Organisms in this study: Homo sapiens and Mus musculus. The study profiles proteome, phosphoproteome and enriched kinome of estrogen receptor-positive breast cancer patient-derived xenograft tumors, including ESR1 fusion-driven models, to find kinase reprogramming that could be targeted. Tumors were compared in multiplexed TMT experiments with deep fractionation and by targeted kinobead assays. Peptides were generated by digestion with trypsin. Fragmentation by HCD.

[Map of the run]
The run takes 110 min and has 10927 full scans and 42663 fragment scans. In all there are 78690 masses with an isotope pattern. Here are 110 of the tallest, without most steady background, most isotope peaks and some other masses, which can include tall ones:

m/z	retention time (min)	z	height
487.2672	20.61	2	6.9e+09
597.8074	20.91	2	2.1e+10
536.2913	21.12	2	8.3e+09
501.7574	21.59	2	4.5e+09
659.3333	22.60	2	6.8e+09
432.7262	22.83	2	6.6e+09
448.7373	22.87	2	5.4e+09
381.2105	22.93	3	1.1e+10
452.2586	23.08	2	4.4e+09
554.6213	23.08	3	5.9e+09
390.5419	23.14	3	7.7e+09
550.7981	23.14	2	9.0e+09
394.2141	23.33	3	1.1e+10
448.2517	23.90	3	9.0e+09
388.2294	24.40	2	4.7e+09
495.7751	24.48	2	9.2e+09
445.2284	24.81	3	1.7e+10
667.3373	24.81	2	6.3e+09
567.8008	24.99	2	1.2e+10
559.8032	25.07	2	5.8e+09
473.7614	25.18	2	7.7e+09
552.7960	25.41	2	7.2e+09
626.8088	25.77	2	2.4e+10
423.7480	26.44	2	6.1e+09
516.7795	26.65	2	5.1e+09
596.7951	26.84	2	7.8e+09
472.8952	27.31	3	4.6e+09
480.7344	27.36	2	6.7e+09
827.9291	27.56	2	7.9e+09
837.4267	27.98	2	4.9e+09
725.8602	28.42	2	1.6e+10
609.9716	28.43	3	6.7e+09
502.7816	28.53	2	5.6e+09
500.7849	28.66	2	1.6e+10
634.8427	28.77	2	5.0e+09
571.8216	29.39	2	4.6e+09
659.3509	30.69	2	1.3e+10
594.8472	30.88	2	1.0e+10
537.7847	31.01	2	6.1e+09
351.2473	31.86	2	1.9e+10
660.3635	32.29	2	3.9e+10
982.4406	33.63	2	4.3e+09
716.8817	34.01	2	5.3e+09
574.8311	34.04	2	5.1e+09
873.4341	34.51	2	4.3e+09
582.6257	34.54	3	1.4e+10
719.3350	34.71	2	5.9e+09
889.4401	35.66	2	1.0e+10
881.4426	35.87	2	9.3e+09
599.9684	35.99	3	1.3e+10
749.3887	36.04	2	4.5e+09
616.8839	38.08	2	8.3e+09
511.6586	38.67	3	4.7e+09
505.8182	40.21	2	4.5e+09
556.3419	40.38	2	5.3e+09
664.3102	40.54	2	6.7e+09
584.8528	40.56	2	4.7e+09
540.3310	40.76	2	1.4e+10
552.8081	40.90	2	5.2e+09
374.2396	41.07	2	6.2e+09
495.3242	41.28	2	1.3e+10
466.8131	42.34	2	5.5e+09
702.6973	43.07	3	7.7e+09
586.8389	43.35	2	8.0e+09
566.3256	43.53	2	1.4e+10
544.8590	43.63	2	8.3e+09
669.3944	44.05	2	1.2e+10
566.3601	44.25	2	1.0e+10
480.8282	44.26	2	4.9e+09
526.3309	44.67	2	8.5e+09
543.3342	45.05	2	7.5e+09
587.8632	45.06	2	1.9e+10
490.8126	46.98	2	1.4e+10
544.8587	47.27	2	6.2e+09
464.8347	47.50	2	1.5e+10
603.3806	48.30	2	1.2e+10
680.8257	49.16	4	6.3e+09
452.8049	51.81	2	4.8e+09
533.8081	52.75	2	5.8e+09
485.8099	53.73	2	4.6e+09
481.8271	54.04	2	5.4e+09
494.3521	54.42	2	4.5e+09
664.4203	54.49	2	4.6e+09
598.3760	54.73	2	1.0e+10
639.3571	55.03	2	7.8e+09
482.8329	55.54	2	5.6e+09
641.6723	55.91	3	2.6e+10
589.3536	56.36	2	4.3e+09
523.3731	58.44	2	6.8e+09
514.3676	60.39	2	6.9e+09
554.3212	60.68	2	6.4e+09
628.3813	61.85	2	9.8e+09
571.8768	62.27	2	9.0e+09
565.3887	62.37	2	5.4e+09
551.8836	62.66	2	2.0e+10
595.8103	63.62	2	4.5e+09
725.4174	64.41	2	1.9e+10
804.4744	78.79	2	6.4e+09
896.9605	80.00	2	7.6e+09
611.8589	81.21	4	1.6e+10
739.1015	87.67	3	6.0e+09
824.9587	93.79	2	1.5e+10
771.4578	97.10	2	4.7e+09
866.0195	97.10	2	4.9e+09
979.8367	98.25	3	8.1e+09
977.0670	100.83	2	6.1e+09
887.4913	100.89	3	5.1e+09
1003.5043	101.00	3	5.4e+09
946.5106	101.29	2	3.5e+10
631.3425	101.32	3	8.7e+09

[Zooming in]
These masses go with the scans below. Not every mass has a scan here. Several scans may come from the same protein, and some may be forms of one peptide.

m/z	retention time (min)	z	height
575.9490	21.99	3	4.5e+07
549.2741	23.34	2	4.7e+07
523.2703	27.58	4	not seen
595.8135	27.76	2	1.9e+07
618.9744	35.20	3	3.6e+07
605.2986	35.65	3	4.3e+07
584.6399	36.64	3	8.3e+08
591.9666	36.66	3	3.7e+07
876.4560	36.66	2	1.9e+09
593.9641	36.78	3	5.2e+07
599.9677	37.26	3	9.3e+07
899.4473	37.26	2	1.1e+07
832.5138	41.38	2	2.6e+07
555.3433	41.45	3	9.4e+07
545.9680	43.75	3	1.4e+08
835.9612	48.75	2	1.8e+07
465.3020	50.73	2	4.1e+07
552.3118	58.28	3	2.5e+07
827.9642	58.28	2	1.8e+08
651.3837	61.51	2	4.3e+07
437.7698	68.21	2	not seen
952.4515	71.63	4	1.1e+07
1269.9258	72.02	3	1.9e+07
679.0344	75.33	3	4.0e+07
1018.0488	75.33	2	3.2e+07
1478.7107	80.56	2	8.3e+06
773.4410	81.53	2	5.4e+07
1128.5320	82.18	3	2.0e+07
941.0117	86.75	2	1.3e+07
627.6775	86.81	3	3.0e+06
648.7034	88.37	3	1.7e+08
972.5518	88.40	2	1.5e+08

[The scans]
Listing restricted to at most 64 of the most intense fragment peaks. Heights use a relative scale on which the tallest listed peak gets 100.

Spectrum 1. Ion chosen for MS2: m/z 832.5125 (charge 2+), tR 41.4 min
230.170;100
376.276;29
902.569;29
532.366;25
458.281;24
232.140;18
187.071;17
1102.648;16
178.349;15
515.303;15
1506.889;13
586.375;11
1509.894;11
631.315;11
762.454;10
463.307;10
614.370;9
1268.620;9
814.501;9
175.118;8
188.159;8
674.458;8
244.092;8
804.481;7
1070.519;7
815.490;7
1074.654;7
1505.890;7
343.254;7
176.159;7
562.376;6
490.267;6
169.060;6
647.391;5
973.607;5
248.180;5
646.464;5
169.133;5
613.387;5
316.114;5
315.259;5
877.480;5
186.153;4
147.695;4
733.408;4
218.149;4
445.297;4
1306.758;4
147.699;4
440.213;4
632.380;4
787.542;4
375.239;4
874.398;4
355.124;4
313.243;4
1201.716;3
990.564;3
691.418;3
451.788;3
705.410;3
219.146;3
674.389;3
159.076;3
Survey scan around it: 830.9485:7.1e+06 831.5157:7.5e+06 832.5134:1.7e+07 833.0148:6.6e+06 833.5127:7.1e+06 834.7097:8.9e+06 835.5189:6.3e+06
Peak assignments: 230.170 (tag ion), 376.276 (y1), 902.569 (b4), 1102.648 (b6), 586.375 (int. K(tmt)LD), 762.454 (y5), 463.307 (y2), 674.458 (b2), 1074.654 (a6), 562.376 (y3), 973.607 (b5), 646.464 (a2), 316.114 (int. DAE), 877.480 (y6), 445.297 (y2-H2O), 787.542 (b3), 1201.716 (b7), 990.564 (y7), 691.418 (y4), 451.788 (b4^2), 674.389 (y4-NH3)
Match: (tmt)-SK(tmt)LDAEVSK(tmt)
ID confidence: near certain, 99%
Protein: Catenin alpha-1 (CTNNA1, P35221)

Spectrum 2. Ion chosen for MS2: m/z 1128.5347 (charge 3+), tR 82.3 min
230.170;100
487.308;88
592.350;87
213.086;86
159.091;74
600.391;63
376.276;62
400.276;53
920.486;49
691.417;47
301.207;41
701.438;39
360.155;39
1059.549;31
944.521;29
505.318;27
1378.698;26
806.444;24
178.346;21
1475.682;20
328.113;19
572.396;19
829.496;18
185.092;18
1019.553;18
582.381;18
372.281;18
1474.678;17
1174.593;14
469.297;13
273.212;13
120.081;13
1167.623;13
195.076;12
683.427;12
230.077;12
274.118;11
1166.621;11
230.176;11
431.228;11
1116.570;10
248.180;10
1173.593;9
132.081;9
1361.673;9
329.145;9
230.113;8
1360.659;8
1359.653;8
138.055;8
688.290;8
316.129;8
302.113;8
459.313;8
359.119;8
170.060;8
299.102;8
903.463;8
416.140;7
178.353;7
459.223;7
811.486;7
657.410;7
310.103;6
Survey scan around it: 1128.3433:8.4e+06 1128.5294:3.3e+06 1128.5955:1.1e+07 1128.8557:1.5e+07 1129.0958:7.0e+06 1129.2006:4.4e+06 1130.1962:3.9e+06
Peak assignments: 230.170 (tag ion), 487.308 (b3), 592.350 (y3), 213.086 (int. DP), 159.091 (imm W), 600.391 (b4), 376.276 (y1), 400.276 (b2), 920.486 (y6), 691.417 (y4), 301.207 (b1), 701.438 (b5), 360.155 (int. PDF), 1059.549 (b8), 944.521 (b7), 505.318 (y2), 1378.698 (y10), 806.444 (y5), 1475.682 (b13 M+1), 328.113 (int. DPD), 572.396 (a4), 829.496 (b6), 185.092 (int. DP-CO), 1019.553 (y7), 582.381 (b4-H2O), 372.281 (a2), 1474.678 (b13), 1174.593 (b10 M+1), 469.297 (b3-H2O), 273.212 (a1), 120.081 (imm F), 1167.623 (y8 M+1), 683.427 (b5-H2O), 230.077 (int. ND), 274.118 (int. DW-CO), 1166.621 (y8), 1116.570 (b9), 1173.593 (b10), 1361.673 (y10-NH3), 329.145 (int. VND), 230.113 (int. TQ), 1360.659 (b12 M+1), 1359.653 (b12), 688.290 (int. PDFVND), 316.129 (int. WE), 302.113 (int. DW), 459.313 (a3), 359.119 (int. QDD), 903.463 (y6-NH3), 416.140 (int. QDDG), 459.223 (int. PDFV), 811.486 (b6-H2O)
Match: (tmt)-AVSITQDDGGADDWETDPDFVNDVSEK(tmt)
ID confidence: near certain, 99%
Protein: Src substrate cortactin (Cttn, Q60598, Mus musculus)

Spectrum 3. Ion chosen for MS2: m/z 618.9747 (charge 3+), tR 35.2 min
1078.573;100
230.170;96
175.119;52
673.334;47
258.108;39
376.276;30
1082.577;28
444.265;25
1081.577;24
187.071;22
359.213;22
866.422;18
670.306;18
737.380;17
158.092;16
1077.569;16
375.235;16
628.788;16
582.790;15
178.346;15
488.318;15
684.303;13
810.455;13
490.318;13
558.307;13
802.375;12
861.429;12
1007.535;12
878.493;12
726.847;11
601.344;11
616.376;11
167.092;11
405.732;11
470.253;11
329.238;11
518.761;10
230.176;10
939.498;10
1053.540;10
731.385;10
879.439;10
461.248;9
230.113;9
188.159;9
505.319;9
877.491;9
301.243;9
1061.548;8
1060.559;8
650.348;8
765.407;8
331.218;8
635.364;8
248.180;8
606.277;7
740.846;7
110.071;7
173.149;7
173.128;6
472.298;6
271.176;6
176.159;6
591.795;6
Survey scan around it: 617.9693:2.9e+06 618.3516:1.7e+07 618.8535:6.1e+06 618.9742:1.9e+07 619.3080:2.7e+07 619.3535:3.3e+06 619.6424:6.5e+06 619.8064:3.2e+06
Peak assignments: 230.170 (tag ion), 175.119 (y1), 673.334 (b4), 444.265 (b2), 158.092 (y1-NH3), 375.235 (y3), 582.790 (y9-H2O^2), 488.318 (y4), 684.303 (b9^2), 810.455 (y6), 558.307 (b3), 802.375 (b5), 616.376 (y5), 405.732 (y6^2), 470.253 (y7^2), 329.238 (b1), 518.761 (y8-NH3^2), 939.498 (y7), 1053.540 (y8), 461.248 (y7-H2O^2), 301.243 (a1), 740.846 (b10^2), 110.071 (imm H), 271.176 (y2-NH3), 591.795 (y9^2)
Match: (tmt)-VDNDENEH(cam)QLSLR
ID confidence: very likely, 90%
Protein: Nucleophosmin (NPM1, P06748)

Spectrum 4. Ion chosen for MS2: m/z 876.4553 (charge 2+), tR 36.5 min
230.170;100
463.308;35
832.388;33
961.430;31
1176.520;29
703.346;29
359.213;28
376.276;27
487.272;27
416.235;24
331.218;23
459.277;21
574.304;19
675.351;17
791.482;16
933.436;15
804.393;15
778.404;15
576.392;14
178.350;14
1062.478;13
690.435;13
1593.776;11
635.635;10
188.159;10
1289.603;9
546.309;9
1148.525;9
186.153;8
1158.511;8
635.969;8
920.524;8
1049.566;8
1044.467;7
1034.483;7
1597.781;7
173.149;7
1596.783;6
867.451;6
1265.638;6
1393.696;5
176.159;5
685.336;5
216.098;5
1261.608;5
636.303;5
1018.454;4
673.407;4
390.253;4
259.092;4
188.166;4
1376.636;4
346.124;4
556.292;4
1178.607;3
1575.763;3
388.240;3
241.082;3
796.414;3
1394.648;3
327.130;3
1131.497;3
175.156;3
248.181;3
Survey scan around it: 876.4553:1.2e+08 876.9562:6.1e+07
Peak assignments: 230.170 (tag ion), 463.308 (y2), 832.388 (b6), 961.430 (b7), 1176.520 (b9), 703.346 (b5), 359.213 (b1), 376.276 (y1), 487.272 (b3), 416.235 (b2), 331.218 (a1), 459.277 (a3), 574.304 (b4), 675.351 (a5), 791.482 (y5), 933.436 (a7), 804.393 (a6), 576.392 (y3), 1062.478 (b8), 690.435 (y4), 1289.603 (b10), 546.309 (a4), 1148.525 (a9), 1158.511 (b9-H2O), 920.524 (y6), 1049.566 (y7), 1044.467 (b8-H2O), 1034.483 (a8), 867.451 (prec-H2O^2), 1265.638 (y9), 1393.696 (y11), 685.336 (b5-H2O), 216.098 (int. TN), 1261.608 (a10), 673.407 (y4-NH3), 259.092 (int. EE), 1376.636 (b11), 346.124 (int. SEE), 556.292 (b4-H2O), 1178.607 (y8), 388.240 (a2), 241.082 (int. EE-H2O)
Match: (tmt)-EGASEEETNLSK(tmt)
ID confidence: near certain, 99%
Protein: Carboxylesterase 1C (Ces1c, P23953, Mus musculus)

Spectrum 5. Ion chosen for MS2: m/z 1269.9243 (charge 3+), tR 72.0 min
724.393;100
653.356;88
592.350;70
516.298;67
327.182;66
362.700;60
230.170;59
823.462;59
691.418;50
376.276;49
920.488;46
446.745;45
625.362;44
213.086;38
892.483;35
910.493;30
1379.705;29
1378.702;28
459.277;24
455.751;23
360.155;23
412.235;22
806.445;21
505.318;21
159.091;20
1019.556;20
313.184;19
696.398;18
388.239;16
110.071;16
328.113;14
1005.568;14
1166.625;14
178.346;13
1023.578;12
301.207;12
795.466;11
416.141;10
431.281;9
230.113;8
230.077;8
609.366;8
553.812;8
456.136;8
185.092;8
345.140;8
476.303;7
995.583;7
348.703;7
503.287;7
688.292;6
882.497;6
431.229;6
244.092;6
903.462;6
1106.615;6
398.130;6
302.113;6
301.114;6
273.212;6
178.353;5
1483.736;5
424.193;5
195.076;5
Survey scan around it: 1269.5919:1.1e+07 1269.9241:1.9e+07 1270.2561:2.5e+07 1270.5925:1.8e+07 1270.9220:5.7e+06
Peak assignments: 724.393 (b6), 653.356 (b5), 592.350 (y3), 516.298 (b4), 327.182 (b5^2), 362.700 (b6^2), 230.170 (tag ion), 823.462 (b7), 691.418 (y4), 376.276 (y1), 920.488 (y6), 446.745 (b8-H2O^2), 625.362 (a5), 213.086 (int. DP), 892.483 (b8-H2O), 910.493 (b8), 1379.705 (y10 M+1), 1378.702 (y10), 459.277 (b3), 455.751 (b8^2), 360.155 (int. PDF), 412.235 (b7^2), 806.445 (y5), 505.318 (y2), 159.091 (imm W), 1019.556 (y7), 696.398 (a6), 388.239 (b2), 110.071 (imm H), 328.113 (int. DPD), 1005.568 (b9-H2O), 1166.625 (y8), 1023.578 (b9), 301.207 (b1), 795.466 (a7), 416.141 (int. QDDG), 431.281 (a3), 230.113 (int. TQ), 230.077 (int. ND), 553.812 (b10-H2O^2), 185.092 (int. DP-CO), 345.140 (int. TQD), 995.583 (a9), 503.287 (b9-H2O^2), 688.292 (int. PDFVND), 882.497 (a8), 244.092 (int. QD), 903.462 (y6-NH3), 1106.615 (b10-H2O), 302.113 (int. DW), 301.114 (int. DGGA), 273.212 (a1)
Match: (tmt)-ASAGHAVSITQDDGGADDWETDPDFVNDVSEK(tmt) selected as M+1
ID confidence: very likely, 85%
Protein: Src substrate cortactin (Cttn, Q60598, Mus musculus)

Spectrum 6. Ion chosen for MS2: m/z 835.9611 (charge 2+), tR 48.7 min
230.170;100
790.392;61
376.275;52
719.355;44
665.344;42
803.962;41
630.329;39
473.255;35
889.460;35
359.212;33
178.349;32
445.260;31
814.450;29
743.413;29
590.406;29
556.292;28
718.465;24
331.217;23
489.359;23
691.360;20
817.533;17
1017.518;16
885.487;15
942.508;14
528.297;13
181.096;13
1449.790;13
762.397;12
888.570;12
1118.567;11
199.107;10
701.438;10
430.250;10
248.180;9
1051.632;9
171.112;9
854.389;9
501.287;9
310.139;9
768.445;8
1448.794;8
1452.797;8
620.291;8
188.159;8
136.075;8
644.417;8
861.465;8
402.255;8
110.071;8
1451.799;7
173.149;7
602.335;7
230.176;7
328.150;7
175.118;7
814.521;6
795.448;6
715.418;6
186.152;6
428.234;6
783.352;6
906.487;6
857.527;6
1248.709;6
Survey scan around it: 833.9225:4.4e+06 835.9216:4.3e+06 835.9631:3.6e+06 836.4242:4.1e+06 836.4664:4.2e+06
Peak assignments: 230.170 (tag ion), 790.392 (b5-CH4SO), 376.275 (y1), 719.355 (b4-CH4SO), 803.962 (prec-CH4SO^2), 473.255 (b2), 889.460 (b6-CH4SO), 359.212 (b1), 445.260 (a2), 590.406 (y3), 556.292 (b3-CH4SO), 718.465 (y4), 331.217 (a1), 489.359 (y2), 817.533 (y5), 1017.518 (b7-CH4SO), 888.570 (y6), 1118.567 (b8-CH4SO), 701.438 (y4-NH3), 1051.632 (y7), 854.389 (b5), 620.291 (b3), 136.075 (imm Y), 783.352 (b4), 1248.709 (y9-CH4SO)
Match: (tmt)-ENM(ox)YAVQTLK(tmt)
ID confidence: near certain, 99%
Protein: Epsin-1 (EPN1, Q9Y6I3)

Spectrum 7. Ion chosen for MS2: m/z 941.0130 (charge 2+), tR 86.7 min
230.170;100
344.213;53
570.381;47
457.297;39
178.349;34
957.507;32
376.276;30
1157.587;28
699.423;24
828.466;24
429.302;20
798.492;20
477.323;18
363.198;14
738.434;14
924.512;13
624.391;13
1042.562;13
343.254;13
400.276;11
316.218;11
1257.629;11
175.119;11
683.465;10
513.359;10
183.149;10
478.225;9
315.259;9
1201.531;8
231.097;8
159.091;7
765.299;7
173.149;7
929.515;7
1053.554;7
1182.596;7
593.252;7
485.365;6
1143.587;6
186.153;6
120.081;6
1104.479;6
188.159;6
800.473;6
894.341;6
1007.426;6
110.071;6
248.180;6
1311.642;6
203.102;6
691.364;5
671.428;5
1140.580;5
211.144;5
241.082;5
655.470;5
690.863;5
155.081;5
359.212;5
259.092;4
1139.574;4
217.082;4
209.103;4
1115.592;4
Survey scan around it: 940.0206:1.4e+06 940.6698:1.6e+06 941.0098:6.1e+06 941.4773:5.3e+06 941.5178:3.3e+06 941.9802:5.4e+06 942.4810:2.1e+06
Peak assignments: 230.170 (tag ion), 344.213 (b1), 570.381 (b3), 457.297 (b2), 957.507 (b6), 376.276 (y1), 699.423 (b4), 828.466 (b5), 429.302 (a2), 477.323 (y2), 738.434 (y4), 924.512 (y5), 624.391 (y3), 316.218 (a1), 1257.629 (b8), 231.097 (int. EE-CO), 159.091 (imm W), 929.515 (a6), 1053.554 (y6), 1182.596 (y7), 1143.587 (b7), 120.081 (imm F), 800.473 (a5), 1311.642 (y8), 671.428 (a4), 241.082 (int. EE-H2O), 259.092 (int. EE), 1115.592 (a7)
Match: (tmt)-NLLEEEWNFTK(tmt)
ID confidence: near certain, 99%
Protein: Mitogen-activated protein kinase kinase kinase 4 (MAP3K4, Q9Y6R4)

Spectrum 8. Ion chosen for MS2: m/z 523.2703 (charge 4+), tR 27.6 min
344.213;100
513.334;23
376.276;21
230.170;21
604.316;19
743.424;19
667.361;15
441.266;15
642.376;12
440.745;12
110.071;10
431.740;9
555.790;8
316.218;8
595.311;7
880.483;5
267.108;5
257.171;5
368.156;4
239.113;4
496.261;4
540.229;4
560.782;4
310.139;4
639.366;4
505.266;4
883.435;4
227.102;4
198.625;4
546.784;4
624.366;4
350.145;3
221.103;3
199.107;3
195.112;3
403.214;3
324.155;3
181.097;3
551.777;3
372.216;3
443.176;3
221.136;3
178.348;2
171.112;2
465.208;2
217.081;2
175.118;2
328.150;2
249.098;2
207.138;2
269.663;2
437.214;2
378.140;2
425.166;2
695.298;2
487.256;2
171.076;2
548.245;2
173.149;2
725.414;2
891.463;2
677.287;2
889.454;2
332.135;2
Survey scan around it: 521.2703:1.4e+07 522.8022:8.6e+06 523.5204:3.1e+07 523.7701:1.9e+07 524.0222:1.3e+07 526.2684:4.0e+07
Peak assignments: 344.213 (b1), 513.334 (y2), 376.276 (y1), 230.170 (tag ion), 604.316 (y8^2), 743.424 (y4), 667.361 (b4), 441.266 (b2), 642.376 (y3), 440.745 (y5^2), 110.071 (imm H), 431.740 (y5-H2O^2), 555.790 (y7^2), 316.218 (a1), 595.311 (y8-H2O^2), 880.483 (y5), 267.108 (int. EH), 257.171 (y2^2), 368.156 (int. TEH), 239.113 (int. HT), 496.261 (y6-H2O^2), 540.229 (int. PPETD), 310.139 (int. PET-H2O), 639.366 (a4), 505.266 (y6^2), 883.435 (b6), 227.102 (int. PE), 546.784 (y7-H2O^2), 624.366 (y3-H2O), 350.145 (int. TEH-H2O), 221.103 (int. HT-H2O), 199.107 (int. PT), 195.112 (int. PP), 403.214 (y8^3), 324.155 (int. PPE), 181.097 (int. PT-H2O), 372.216 (y4^2), 443.176 (int. PETD), 171.112 (int. PT-CO), 465.208 (int. PTEH), 217.081 (int. TD), 328.150 (int. PET), 249.098 (int. EH-H2O), 695.298 (int. PTEHTE), 725.414 (y4-H2O)
Match: (tmt)-NPPETDPTEHTEHK(tmt)
ID confidence: near certain, 99%
Protein: Carboxylesterase 1C (Ces1c, P23953, Mus musculus)

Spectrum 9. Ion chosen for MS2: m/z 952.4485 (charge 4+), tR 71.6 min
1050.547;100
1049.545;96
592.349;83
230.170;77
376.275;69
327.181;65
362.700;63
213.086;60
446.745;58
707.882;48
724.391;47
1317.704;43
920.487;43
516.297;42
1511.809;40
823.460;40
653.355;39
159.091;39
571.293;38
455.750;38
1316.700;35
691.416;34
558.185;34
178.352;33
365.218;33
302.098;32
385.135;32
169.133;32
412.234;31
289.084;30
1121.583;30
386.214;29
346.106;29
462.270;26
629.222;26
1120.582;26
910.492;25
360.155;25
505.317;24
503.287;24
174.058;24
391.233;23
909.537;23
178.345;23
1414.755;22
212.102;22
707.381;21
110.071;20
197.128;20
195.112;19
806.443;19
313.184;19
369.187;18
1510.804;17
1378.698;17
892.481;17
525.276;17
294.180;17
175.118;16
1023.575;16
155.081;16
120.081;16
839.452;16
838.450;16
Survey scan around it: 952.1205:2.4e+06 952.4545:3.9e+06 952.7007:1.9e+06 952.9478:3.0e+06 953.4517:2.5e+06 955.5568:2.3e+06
Compared with scan 2, the neutral mass is about 423.18 Da heavier. Recurring here: that scan's y1, y2, y3, y4, y5, y6 and y10. Moved by the same mass: that scan's b1 to 724.391 (b6 here), b2 to 823.460 (b7 here), b3 to 910.492 (b8 here), b4 to 1023.575 (b9 here).
Peak assignments: 592.349 (y3), 230.170 (tag ion), 376.275 (y1), 327.181 (b5^2), 362.700 (b6^2), 446.745 (b8-H2O^2), 724.391 (b6), 920.487 (y6), 516.297 (b4), 823.460 (b7), 653.355 (b5), 159.091 (imm W), 455.750 (b8^2), 691.416 (y4), 302.098 (int. ADD), 412.234 (b7^2), 910.492 (b8), 360.155 (int. PDF), 505.317 (y2), 503.287 (b9-H2O^2), 110.071 (imm H), 806.443 (y5), 1378.698 (y10), 892.481 (b8-H2O), 1023.575 (b9), 120.081 (imm F)
Match: (tmt)-ASAGHAVSITQDDGGADDWETDPDFVNDVSEK(tmt)
ID confidence: very likely, 90%
Protein: Src substrate cortactin (Cttn, Q60598, Mus musculus)

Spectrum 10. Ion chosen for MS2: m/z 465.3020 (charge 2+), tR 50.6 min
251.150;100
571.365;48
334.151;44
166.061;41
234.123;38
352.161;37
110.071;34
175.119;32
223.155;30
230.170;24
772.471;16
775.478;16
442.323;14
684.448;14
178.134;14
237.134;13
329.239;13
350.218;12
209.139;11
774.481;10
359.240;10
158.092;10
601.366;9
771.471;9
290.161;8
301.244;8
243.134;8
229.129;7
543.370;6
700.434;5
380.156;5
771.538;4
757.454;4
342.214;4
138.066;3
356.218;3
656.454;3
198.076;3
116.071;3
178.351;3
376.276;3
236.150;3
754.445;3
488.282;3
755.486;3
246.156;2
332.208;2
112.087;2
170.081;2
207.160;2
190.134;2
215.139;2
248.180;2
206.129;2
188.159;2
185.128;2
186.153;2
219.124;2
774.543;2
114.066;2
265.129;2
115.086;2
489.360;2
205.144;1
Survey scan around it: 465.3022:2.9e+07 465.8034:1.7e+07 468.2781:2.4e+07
Peak assignments: no assignments
Match: no confident match

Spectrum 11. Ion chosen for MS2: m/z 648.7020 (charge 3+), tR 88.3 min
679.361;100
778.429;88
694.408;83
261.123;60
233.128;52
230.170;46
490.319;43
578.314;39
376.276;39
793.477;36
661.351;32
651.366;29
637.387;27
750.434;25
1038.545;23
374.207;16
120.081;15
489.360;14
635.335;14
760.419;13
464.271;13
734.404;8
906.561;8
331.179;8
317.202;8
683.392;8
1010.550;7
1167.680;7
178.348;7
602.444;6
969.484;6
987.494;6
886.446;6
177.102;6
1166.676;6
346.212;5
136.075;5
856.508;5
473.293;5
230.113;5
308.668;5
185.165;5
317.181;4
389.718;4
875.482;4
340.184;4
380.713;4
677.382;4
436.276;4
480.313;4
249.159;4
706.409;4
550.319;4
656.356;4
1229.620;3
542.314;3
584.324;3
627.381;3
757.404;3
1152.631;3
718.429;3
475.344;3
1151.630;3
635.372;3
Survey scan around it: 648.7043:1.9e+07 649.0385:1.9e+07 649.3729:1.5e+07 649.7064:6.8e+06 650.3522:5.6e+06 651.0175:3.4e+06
Peak assignments: 679.361 (b4), 778.429 (b5), 694.408 (y4), 261.123 (int. PY), 233.128 (int. PY-CO), 230.170 (tag ion), 490.319 (y2), 578.314 (b3), 376.276 (y1), 793.477 (y5), 661.351 (b4-H2O), 651.366 (a4), 637.387 (y3), 750.434 (a5), 1038.545 (b7), 374.207 (int. PYI), 120.081 (imm F), 760.419 (b5-H2O), 464.271 (b2), 906.561 (y6), 317.202 (b1), 1010.550 (a7), 1167.680 (y8 M+1), 1166.676 (y8), 136.075 (imm Y), 473.293 (y2-NH3), 875.482 (b6), 677.382 (y4-NH3), 436.276 (a2), 550.319 (a3), 1152.631 (b8 M+1), 1151.630 (b8)
Match: (tmt)-SFNTVPYIVGFNK(tmt)
ID confidence: near certain, 99%
Protein: Carboxylesterase 1C (Ces1c, P23953, Mus musculus)

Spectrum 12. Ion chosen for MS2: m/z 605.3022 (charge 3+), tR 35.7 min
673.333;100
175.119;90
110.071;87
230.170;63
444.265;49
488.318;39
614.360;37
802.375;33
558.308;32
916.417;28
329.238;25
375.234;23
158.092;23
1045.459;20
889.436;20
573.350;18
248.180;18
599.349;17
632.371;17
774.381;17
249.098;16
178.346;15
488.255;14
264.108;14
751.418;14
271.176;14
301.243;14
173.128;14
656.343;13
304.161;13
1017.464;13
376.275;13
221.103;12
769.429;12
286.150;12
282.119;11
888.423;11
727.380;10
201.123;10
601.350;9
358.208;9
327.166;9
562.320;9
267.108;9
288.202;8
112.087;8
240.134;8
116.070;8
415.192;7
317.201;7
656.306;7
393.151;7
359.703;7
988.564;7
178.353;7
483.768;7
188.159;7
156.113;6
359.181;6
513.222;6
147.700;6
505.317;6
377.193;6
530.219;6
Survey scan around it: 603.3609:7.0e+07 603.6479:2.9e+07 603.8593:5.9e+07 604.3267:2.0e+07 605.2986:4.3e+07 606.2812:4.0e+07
Against scan 3, this peptide measures about 41.02 Da lighter. Recurring here: scan 3's b1, b2, b3, b4, b5, y1, y3 and y4. Shifted by that mass: scan 3's y6 to 769.429.
Peak assignments: 673.333 (b4), 175.119 (y1), 110.071 (imm H), 230.170 (tag ion), 444.265 (b2), 488.318 (y4), 802.375 (b5), 558.308 (b3), 916.417 (b6), 329.238 (b1), 375.234 (y3), 158.092 (y1-NH3), 1045.459 (b7), 599.349 (y5-NH3), 774.381 (a5), 751.418 (y6-H2O), 271.176 (y2-NH3), 301.243 (a1), 173.128 (int. LS-CO), 1017.464 (a7), 769.429 (y6), 282.119 (int. H(ox)Q), 888.423 (a6), 201.123 (int. LS), 358.208 (y3-NH3), 288.202 (y2), 112.087 (imm R-NH3), 656.306 (b4-NH3)
Match: (tmt)-VDNDENEH(ox)QLSLR
ID confidence: toss-up, 60%
Protein: Nucleophosmin (NPM1, P06748), if the peptide is right

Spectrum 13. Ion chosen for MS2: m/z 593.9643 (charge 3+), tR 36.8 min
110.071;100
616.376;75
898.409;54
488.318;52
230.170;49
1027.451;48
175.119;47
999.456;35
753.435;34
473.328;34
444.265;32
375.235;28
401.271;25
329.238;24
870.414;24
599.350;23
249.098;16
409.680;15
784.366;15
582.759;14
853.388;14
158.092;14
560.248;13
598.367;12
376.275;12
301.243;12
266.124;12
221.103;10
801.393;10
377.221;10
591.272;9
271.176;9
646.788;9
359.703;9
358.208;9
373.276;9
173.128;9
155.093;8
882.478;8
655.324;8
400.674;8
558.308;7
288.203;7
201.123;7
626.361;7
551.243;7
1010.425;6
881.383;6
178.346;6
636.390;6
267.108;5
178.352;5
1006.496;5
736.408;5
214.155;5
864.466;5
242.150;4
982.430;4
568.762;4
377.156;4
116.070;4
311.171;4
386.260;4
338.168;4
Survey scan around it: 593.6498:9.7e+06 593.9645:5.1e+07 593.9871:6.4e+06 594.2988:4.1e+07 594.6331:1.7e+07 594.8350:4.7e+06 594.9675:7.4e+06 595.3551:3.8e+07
Against scan 3, the neutral mass is about 75.03 Da lighter. Shared peaks include that scan's b1, b2, b3, y1, y3, y4 and y5. Moved by the same mass, divided by the ion's charge: scan 3's b9^2 to 646.788.
Peak assignments: 110.071 (imm H), 616.376 (y5), 898.409 (b6), 488.318 (y4), 230.170 (tag ion), 1027.451 (b7), 175.119 (y1), 999.456 (a7), 753.435 (y6), 444.265 (b2), 375.235 (y3), 329.238 (b1), 870.414 (a6), 599.350 (y5-NH3), 249.098 (int. EH-H2O), 784.366 (b5), 582.759 (b8^2), 158.092 (y1-NH3), 598.367 (y5-H2O), 301.243 (a1), 266.124 (int. HQ), 377.221 (y6^2), 271.176 (y2-NH3), 646.788 (b9^2), 358.208 (y3-NH3), 173.128 (int. LS-CO), 882.478 (y7), 655.324 (b4), 558.308 (b3), 288.203 (y2), 201.123 (int. LS), 1010.425 (b7-NH3), 881.383 (b6-NH3), 267.108 (int. EH), 736.408 (y6-NH3), 214.155 (int. QL-CO), 864.466 (y7-H2O), 242.150 (int. QL)
Match: (tmt)-VDND(-h2o)ENEHQLSLR
ID confidence: very likely, 90%
Protein: Nucleophosmin (NPM1, P06748)

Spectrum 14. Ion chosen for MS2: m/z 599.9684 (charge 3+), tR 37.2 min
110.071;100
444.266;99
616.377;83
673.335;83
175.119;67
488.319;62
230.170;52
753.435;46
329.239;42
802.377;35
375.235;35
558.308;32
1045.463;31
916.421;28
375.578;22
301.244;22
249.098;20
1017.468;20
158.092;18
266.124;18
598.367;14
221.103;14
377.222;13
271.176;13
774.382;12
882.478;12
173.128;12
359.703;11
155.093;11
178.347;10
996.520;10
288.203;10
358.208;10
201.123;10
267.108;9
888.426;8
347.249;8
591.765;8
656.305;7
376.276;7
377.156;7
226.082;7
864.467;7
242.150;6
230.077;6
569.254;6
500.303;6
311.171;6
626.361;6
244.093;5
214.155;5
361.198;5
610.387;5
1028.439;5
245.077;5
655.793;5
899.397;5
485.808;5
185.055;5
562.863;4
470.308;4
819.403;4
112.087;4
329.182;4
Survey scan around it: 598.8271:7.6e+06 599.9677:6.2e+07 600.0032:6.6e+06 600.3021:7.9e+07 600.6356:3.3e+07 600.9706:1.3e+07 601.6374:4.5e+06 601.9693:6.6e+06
Against scan 3, this peptide measures about 57.02 Da lighter. Shared peaks include scan 3's b2, b3, b4, b5, y1, y3, y4 and y5. Moved by the same mass, divided by the ion's charge: that scan's b9^2 to 655.793, y6 to 753.435, y6^2 to 377.222, y7 to 882.478, y8 to 996.520.
Peak assignments: 110.071 (imm H), 444.266 (b2), 616.377 (y5), 673.335 (b4), 175.119 (y1), 488.319 (y4), 230.170 (tag ion), 753.435 (y6), 329.239 (b1), 802.377 (b5), 375.235 (y3), 558.308 (b3), 1045.463 (b7), 916.421 (b6), 301.244 (a1), 249.098 (int. EH-H2O), 1017.468 (a7), 158.092 (y1-NH3), 266.124 (int. HQ), 598.367 (y5-H2O), 377.222 (y6^2), 271.176 (y2-NH3), 774.382 (a5), 882.478 (y7), 173.128 (int. LS-CO), 996.520 (y8), 288.203 (y2), 358.208 (y3-NH3), 201.123 (int. LS), 267.108 (int. EH), 888.426 (a6), 591.765 (b8^2), 656.305 (b4-NH3), 226.082 (int. EN-H2O), 864.467 (y7-H2O), 242.150 (int. QL), 230.077 (int. DN), 311.171 (int. QLS-H2O), 244.093 (int. EN), 214.155 (int. QL-CO), 1028.439 (b7-NH3), 245.077 (int. DE), 655.793 (b9^2), 899.397 (b6-NH3), 470.308 (y4-H2O), 112.087 (imm R-NH3), 329.182 (int. QLS)
Match: (tmt)-VDNDENEHQLSLR
ID confidence: near certain, 99%
Protein: Nucleophosmin (NPM1, P06748)

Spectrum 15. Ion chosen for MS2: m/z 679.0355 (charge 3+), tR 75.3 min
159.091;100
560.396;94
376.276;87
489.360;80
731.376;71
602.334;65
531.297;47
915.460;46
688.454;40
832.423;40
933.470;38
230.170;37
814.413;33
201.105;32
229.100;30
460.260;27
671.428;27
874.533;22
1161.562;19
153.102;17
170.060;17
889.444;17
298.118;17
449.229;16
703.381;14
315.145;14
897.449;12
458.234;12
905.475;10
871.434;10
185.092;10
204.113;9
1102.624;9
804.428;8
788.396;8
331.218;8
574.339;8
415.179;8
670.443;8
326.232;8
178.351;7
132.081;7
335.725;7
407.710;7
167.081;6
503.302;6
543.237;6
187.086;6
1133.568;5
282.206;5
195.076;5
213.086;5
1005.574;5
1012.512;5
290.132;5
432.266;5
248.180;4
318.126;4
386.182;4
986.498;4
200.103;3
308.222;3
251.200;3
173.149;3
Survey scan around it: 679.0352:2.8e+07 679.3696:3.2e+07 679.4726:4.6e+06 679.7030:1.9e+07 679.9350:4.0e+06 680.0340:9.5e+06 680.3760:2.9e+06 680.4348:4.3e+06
Peak assignments: 159.091 (imm W), 560.396 (y3), 376.276 (y1), 489.360 (y2), 731.376 (b5), 602.334 (b4), 531.297 (b3), 915.460 (b7-H2O), 688.454 (y4), 832.423 (b6), 933.470 (b7), 230.170 (tag ion), 814.413 (b6-H2O), 201.105 (int. PM-CO), 229.100 (int. PM), 460.260 (b2), 671.428 (y4-NH3), 874.533 (y5), 1161.562 (b9), 703.381 (a5), 315.145 (int. WQ), 905.475 (a7), 1102.624 (y7), 804.428 (a6), 331.218 (b1), 574.339 (a4), 415.179 (int. PMW), 670.443 (y4-H2O), 503.302 (a3), 543.237 (int. PMWQ), 1133.568 (a9), 1005.574 (y6), 1012.512 (b8-H2O), 290.132 (int. MW-CO), 432.266 (a2), 318.126 (int. MW), 386.182 (int. WQA), 200.103 (int. QA)
Match: (tmt)-TEAAETTPMWQALK(tmt)
ID confidence: near certain, 99%
Protein: Adenosine 3'-phospho 5'-phosphosulfate transporter 1 (SLC35B2, Q8TB61)

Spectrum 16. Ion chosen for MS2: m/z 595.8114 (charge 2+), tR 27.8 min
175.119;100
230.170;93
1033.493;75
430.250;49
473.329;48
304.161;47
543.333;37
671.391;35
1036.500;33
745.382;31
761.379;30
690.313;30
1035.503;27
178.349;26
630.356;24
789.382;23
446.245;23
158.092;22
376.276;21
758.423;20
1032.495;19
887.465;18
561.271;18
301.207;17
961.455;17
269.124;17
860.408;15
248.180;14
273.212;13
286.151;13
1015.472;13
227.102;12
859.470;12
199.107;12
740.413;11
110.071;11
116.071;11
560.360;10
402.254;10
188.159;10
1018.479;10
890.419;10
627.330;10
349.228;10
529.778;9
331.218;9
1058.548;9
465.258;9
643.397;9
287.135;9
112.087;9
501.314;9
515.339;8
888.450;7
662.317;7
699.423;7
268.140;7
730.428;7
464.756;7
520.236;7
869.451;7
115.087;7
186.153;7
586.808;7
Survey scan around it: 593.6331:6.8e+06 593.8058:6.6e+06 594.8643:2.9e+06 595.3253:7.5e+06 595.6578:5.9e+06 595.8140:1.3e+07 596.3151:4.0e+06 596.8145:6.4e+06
Peak assignments: 175.119 (y1), 230.170 (tag ion), 430.250 (b2), 304.161 (y2), 543.333 (b3), 671.391 (b4), 761.379 (y6), 158.092 (y1-NH3), 758.423 (b5), 887.465 (b6), 301.207 (b1), 273.212 (a1), 286.151 (y2-H2O), 859.470 (a6), 740.413 (b5-H2O), 402.254 (a2), 890.419 (y7), 643.397 (a4), 287.135 (y2-NH3), 112.087 (imm R-NH3), 515.339 (a3), 730.428 (a5), 520.236 (y4), 869.451 (b6-H2O), 586.808 (prec-H2O^2)
Match: (tmt)-AELQSEER
ID confidence: near certain, 99%
Protein: N-lysine methyltransferase KMT5A (KMT5A, Q9NQR1)

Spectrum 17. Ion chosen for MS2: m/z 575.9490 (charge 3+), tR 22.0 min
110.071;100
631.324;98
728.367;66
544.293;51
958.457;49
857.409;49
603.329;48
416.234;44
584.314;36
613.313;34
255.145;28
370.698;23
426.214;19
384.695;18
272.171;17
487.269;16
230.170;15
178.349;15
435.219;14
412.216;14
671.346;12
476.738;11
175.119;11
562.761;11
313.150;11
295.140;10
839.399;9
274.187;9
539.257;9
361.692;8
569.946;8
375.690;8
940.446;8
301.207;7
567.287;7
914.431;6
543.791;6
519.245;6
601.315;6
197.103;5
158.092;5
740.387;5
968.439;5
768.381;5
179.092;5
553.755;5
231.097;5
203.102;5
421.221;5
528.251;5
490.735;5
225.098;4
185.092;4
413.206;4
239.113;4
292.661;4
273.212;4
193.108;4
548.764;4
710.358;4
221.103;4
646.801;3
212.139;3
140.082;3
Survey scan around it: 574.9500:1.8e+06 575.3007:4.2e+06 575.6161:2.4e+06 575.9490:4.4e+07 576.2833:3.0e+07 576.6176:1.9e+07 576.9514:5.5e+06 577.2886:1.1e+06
Peak assignments: 110.071 (imm H), 631.324 (b5), 728.367 (y7), 544.293 (b4), 958.457 (y9), 857.409 (y8), 603.329 (a5), 416.234 (b2), 584.314 (y5), 613.313 (b5-H2O), 255.145 (y2-NH3), 426.214 (b7-H2O^2), 384.695 (b6^2), 272.171 (y2), 487.269 (b3), 230.170 (tag ion), 435.219 (b7^2), 671.346 (y6), 175.119 (y1), 562.761 (b10-H2O^2), 313.150 (int. PSQ), 295.140 (int. PSQ-H2O), 839.399 (y8-H2O), 539.257 (y10-H2O^2), 569.946 (prec-H2O^3), 375.690 (b6-H2O^2), 940.446 (y9-H2O), 301.207 (b1), 567.287 (y5-NH3), 519.245 (b9-H2O^2), 197.103 (int. SH-CO), 158.092 (y1-NH3), 740.387 (a6), 768.381 (b6), 231.097 (int. TE), 203.102 (int. TE-CO), 528.251 (b9^2), 490.735 (b8-H2O^2), 225.098 (int. SH), 185.092 (int. SP), 239.113 (int. HT), 292.661 (y5^2), 273.212 (a1), 710.358 (y7-H2O), 221.103 (int. HT-H2O), 646.801 (y13-H2O^2)
Match: (tmt)-ADAGSHTEGSPSQPR
ID confidence: near certain, 99%
Protein: Zinc finger protein castor homolog 1 (CASZ1, Q86V15)

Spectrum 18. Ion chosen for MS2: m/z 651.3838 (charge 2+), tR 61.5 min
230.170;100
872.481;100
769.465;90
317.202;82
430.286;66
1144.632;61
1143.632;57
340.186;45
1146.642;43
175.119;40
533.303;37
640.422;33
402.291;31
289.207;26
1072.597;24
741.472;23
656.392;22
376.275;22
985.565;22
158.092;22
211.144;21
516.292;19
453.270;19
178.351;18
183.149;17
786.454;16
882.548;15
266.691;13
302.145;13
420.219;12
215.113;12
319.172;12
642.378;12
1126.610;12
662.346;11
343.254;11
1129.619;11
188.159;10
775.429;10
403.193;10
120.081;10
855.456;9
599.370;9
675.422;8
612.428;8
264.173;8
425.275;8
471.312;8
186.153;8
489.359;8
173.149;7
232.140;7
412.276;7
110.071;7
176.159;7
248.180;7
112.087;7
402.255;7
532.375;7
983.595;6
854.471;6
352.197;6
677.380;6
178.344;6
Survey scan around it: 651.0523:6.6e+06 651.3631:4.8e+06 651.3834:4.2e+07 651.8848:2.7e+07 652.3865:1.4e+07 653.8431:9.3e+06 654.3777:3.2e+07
Peak assignments: 230.170 (tag ion), 872.481 (y8), 769.465 (b5), 317.202 (b1), 430.286 (b2), 340.186 (int. PLE), 175.119 (y1), 533.303 (y5), 640.422 (b4), 402.291 (a2), 289.207 (a1), 741.472 (a5), 985.565 (y9), 158.092 (y1-NH3), 211.144 (int. LP), 453.270 (int. LPLE), 183.149 (int. LP-CO), 882.548 (b6), 302.145 (y3-NH3), 420.219 (y4), 215.113 (y2-NH3), 319.172 (y3), 642.378 (prec-H2O^2), 662.346 (y6), 775.429 (y7), 403.193 (y4-NH3), 855.456 (y8-NH3), 612.428 (a4), 232.140 (y2), 412.276 (b2-H2O), 112.087 (imm R-NH3), 983.595 (b7), 854.471 (y8-H2O)
Match: (tmt)-SLPLEITSGR
ID confidence: near certain, 99%
Protein: Myosin IF (Myo1f, Q8CG29, Mus musculus)

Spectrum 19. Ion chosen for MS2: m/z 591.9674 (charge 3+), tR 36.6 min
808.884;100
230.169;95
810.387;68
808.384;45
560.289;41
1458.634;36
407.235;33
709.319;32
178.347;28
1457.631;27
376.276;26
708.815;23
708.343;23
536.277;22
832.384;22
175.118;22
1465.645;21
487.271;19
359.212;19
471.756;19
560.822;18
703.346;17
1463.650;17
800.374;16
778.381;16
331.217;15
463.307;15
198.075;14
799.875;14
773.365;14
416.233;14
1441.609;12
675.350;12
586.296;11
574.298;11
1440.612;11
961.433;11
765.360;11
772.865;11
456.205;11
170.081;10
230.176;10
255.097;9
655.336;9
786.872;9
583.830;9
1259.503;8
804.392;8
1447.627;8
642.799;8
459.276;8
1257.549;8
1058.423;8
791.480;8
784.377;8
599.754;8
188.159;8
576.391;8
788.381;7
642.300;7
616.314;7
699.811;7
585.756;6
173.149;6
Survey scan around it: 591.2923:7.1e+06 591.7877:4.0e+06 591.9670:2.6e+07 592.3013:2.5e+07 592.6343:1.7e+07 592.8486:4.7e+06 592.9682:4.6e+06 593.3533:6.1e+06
Compared with scan 4, the neutral mass is about 21.98 Da heavier. Recurring here: that scan's b3, b4, b5, b6, y1, y2, y3 and y5.
Peak assignments: 230.169 (tag ion), 376.276 (y1), 708.343 (y11^2), 536.277 (y7^2), 832.384 (b6), 487.271 (b3), 359.212 (b1), 471.756 (y6^2), 703.346 (b5), 331.217 (a1), 463.307 (y2), 416.233 (b2), 675.350 (a5), 586.296 (prec-NH3^3), 574.298 (b4), 804.392 (a6), 459.276 (a3), 791.480 (y5), 576.391 (y3)
Match: (tmt)-EGASEEETNLSK(tmt), carrying a sodium ion in place of a proton (+21.982 Da) at an undetermined site
ID confidence: very likely, 90%
Protein: Carboxylesterase 1C (Ces1c, P23953, Mus musculus)

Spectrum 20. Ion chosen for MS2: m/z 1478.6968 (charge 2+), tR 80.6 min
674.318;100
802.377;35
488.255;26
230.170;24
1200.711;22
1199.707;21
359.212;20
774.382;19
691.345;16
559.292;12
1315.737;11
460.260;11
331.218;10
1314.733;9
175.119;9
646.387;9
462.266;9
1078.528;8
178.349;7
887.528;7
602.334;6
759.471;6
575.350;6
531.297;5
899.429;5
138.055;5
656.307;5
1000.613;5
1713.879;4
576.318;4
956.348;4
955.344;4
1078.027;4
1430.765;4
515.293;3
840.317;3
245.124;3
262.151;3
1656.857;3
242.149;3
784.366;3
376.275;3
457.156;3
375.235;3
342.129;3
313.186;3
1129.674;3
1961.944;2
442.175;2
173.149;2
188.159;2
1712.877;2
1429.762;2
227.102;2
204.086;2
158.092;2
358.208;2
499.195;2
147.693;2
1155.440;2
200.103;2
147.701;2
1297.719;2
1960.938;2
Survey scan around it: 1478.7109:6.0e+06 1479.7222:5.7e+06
Peak assignments: 674.318 (b4), 802.377 (b5), 488.255 (b2), 230.170 (tag ion), 359.212 (b1), 774.382 (a5), 559.292 (b3), 460.260 (a2), 331.218 (a1), 175.119 (y1), 646.387 (y6), 462.266 (y4), 1078.528 (y20^2 M+1), 887.528 (y8), 759.471 (y7), 575.350 (y5), 531.297 (a3), 899.429 (b6), 656.307 (b4-H2O), 1000.613 (y9), 1078.027 (y20^2), 245.124 (y2-NH3), 262.151 (y2), 242.149 (int. LQ), 784.366 (b5-H2O), 457.156 (int. PEDD), 375.235 (y3), 342.129 (int. PED), 313.186 (int. QLA), 1961.944 (y18 M+1), 442.175 (int. PPSC(cam)), 227.102 (int. PE), 158.092 (y1-NH3), 358.208 (y3-NH3), 499.195 (int. PPSC(cam)G), 1297.719 (y12-H2O), 1960.938 (y18)
Match: (tmt)-EEADQPPSC(cam)GPEDDAQ(deam)LQLALSLSR
ID confidence: long shot, 35%
Alternatives: (tmt)-EEADQPPSC(cam)GPEDDAQLQLALSLSR selected as M+1 (long shot, 15%)
A deamidated peptide is hard to tell from a heavier isotope of the unmodified one.
Protein: Epsin-1 (EPN1, Q9Y6I3), if the peptide is right

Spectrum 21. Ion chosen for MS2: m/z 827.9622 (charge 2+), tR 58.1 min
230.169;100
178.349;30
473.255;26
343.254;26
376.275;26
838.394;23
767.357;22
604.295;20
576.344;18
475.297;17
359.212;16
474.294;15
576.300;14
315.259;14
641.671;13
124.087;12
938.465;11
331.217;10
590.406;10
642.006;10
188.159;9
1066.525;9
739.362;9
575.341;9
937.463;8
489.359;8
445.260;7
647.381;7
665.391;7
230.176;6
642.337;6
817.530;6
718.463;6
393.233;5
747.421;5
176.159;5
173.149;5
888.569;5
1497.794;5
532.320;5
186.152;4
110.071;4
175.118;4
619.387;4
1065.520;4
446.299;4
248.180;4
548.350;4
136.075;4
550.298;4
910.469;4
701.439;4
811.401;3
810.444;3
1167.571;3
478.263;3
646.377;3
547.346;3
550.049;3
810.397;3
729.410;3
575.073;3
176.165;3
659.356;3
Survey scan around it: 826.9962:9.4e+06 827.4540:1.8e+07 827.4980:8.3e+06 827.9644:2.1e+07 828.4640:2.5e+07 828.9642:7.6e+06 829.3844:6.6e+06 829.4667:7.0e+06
Against scan 6, the neutral mass is about 16.00 Da lighter. The peaks in common include that scan's b1, b2, y1, y2, y3, y4, y5 and y6. Moved by the same mass: that scan's b3 to 604.295, b4 to 767.357, b5 to 838.394.
Peak assignments: 230.169 (tag ion), 473.255 (b2), 376.275 (y1), 838.394 (b5), 767.357 (b4), 604.295 (b3), 359.212 (b1), 576.300 (a3), 331.217 (a1), 590.406 (y3), 739.362 (a4), 937.463 (b6), 489.359 (y2), 445.260 (a2), 817.530 (y5), 718.463 (y4), 888.569 (y6), 1065.520 (b7), 136.075 (imm Y), 701.439 (y4-NH3), 810.397 (a5)
Match: (tmt)-ENMYAVQTLK(tmt)
ID confidence: near certain, 99%
Protein: Epsin-1 (EPN1, Q9Y6I3)

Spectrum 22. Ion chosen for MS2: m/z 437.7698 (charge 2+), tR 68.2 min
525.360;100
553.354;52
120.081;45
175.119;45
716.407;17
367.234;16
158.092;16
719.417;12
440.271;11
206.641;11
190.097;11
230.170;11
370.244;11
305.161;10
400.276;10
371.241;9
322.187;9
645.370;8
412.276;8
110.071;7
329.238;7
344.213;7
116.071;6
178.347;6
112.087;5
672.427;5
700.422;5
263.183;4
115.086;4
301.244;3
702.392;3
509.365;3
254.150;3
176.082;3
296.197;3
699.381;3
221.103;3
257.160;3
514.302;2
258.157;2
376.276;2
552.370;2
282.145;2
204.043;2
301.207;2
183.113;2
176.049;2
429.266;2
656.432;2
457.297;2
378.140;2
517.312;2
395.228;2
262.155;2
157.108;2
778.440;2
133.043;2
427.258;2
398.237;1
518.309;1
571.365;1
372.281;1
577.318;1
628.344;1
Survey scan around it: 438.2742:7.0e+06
Peak assignments: no assignments
Match: no confident match

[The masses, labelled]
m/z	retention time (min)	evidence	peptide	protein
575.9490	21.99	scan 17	(tmt)-ADAGSHTEGSPSQPR	CASZ1
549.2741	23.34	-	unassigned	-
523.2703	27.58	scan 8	(tmt)-NPPETDPTEHTEHK(tmt)	Ces1c
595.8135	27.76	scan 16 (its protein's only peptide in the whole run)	(tmt)-AELQSEER	KMT5A (rests on one peptide)
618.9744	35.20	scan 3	(tmt)-VDNDENEH(cam)QLSLR	NPM1
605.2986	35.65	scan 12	(tmt)-VDNDENEH(ox)QLSLR (uncertain)	NPM1, if the peptide is right
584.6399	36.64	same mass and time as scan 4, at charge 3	(tmt)-EGASEEETNLSK(tmt)	Ces1c
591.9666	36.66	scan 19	(tmt)-EGASEEETNLSK(tmt) + a sodium ion in place of a proton (+21.982 Da) (site open)	Ces1c
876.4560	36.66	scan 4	(tmt)-EGASEEETNLSK(tmt)	Ces1c
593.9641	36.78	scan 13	(tmt)-VDND(-h2o)ENEHQLSLR	NPM1
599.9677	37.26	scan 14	(tmt)-VDNDENEHQLSLR	NPM1
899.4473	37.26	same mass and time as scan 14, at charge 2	(tmt)-VDNDENEHQLSLR	NPM1
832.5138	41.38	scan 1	(tmt)-SK(tmt)LDAEVSK(tmt)	CTNNA1
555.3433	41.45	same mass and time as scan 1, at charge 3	(tmt)-SK(tmt)LDAEVSK(tmt)	CTNNA1
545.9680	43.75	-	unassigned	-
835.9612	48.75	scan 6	(tmt)-ENM(ox)YAVQTLK(tmt)	EPN1
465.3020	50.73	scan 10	unassigned	-
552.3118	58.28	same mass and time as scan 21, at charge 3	(tmt)-ENMYAVQTLK(tmt)	EPN1
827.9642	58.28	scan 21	(tmt)-ENMYAVQTLK(tmt)	EPN1
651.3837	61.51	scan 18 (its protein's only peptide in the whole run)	(tmt)-SLPLEITSGR	Myo1f (rests on one peptide)
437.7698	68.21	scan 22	unassigned	-
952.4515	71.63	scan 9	(tmt)-ASAGHAVSITQDDGGADDWETDPDFVNDVSEK(tmt)	Cttn
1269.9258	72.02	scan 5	(tmt)-ASAGHAVSITQDDGGADDWETDPDFVNDVSEK(tmt) selected as M+1	Cttn
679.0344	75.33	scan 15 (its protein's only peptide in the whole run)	(tmt)-TEAAETTPMWQALK(tmt)	SLC35B2 (rests on one peptide)
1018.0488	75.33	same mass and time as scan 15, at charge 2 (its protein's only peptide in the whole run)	(tmt)-TEAAETTPMWQALK(tmt)	SLC35B2 (rests on one peptide)
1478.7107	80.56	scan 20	(tmt)-EEADQPPSC(cam)GPEDDAQ(deam)LQLALSLSR (only a guess)	EPN1, if the peptide is right
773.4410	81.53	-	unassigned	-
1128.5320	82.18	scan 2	(tmt)-AVSITQDDGGADDWETDPDFVNDVSEK(tmt)	Cttn
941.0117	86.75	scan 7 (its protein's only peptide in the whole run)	(tmt)-NLLEEEWNFTK(tmt)	MAP3K4 (rests on one peptide)
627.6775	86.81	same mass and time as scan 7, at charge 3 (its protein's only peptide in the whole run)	(tmt)-NLLEEEWNFTK(tmt)	MAP3K4 (rests on one peptide)
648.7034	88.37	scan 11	(tmt)-SFNTVPYIVGFNK(tmt)	Ces1c
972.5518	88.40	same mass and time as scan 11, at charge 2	(tmt)-SFNTVPYIVGFNK(tmt)	Ces1c

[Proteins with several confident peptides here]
- Scans 2, 5 and 9: 2 peptides of Src substrate cortactin (Cttn, Q60598, Mus musculus). These scans cover residues 4-35 of its 546 residues.
- Scans 4, 8, 11 and 19: 3 peptides of Carboxylesterase 1C (Ces1c, P23953, Mus musculus). These scans cover residues 328-340, 470-481 and 541-554 of its 554 residues.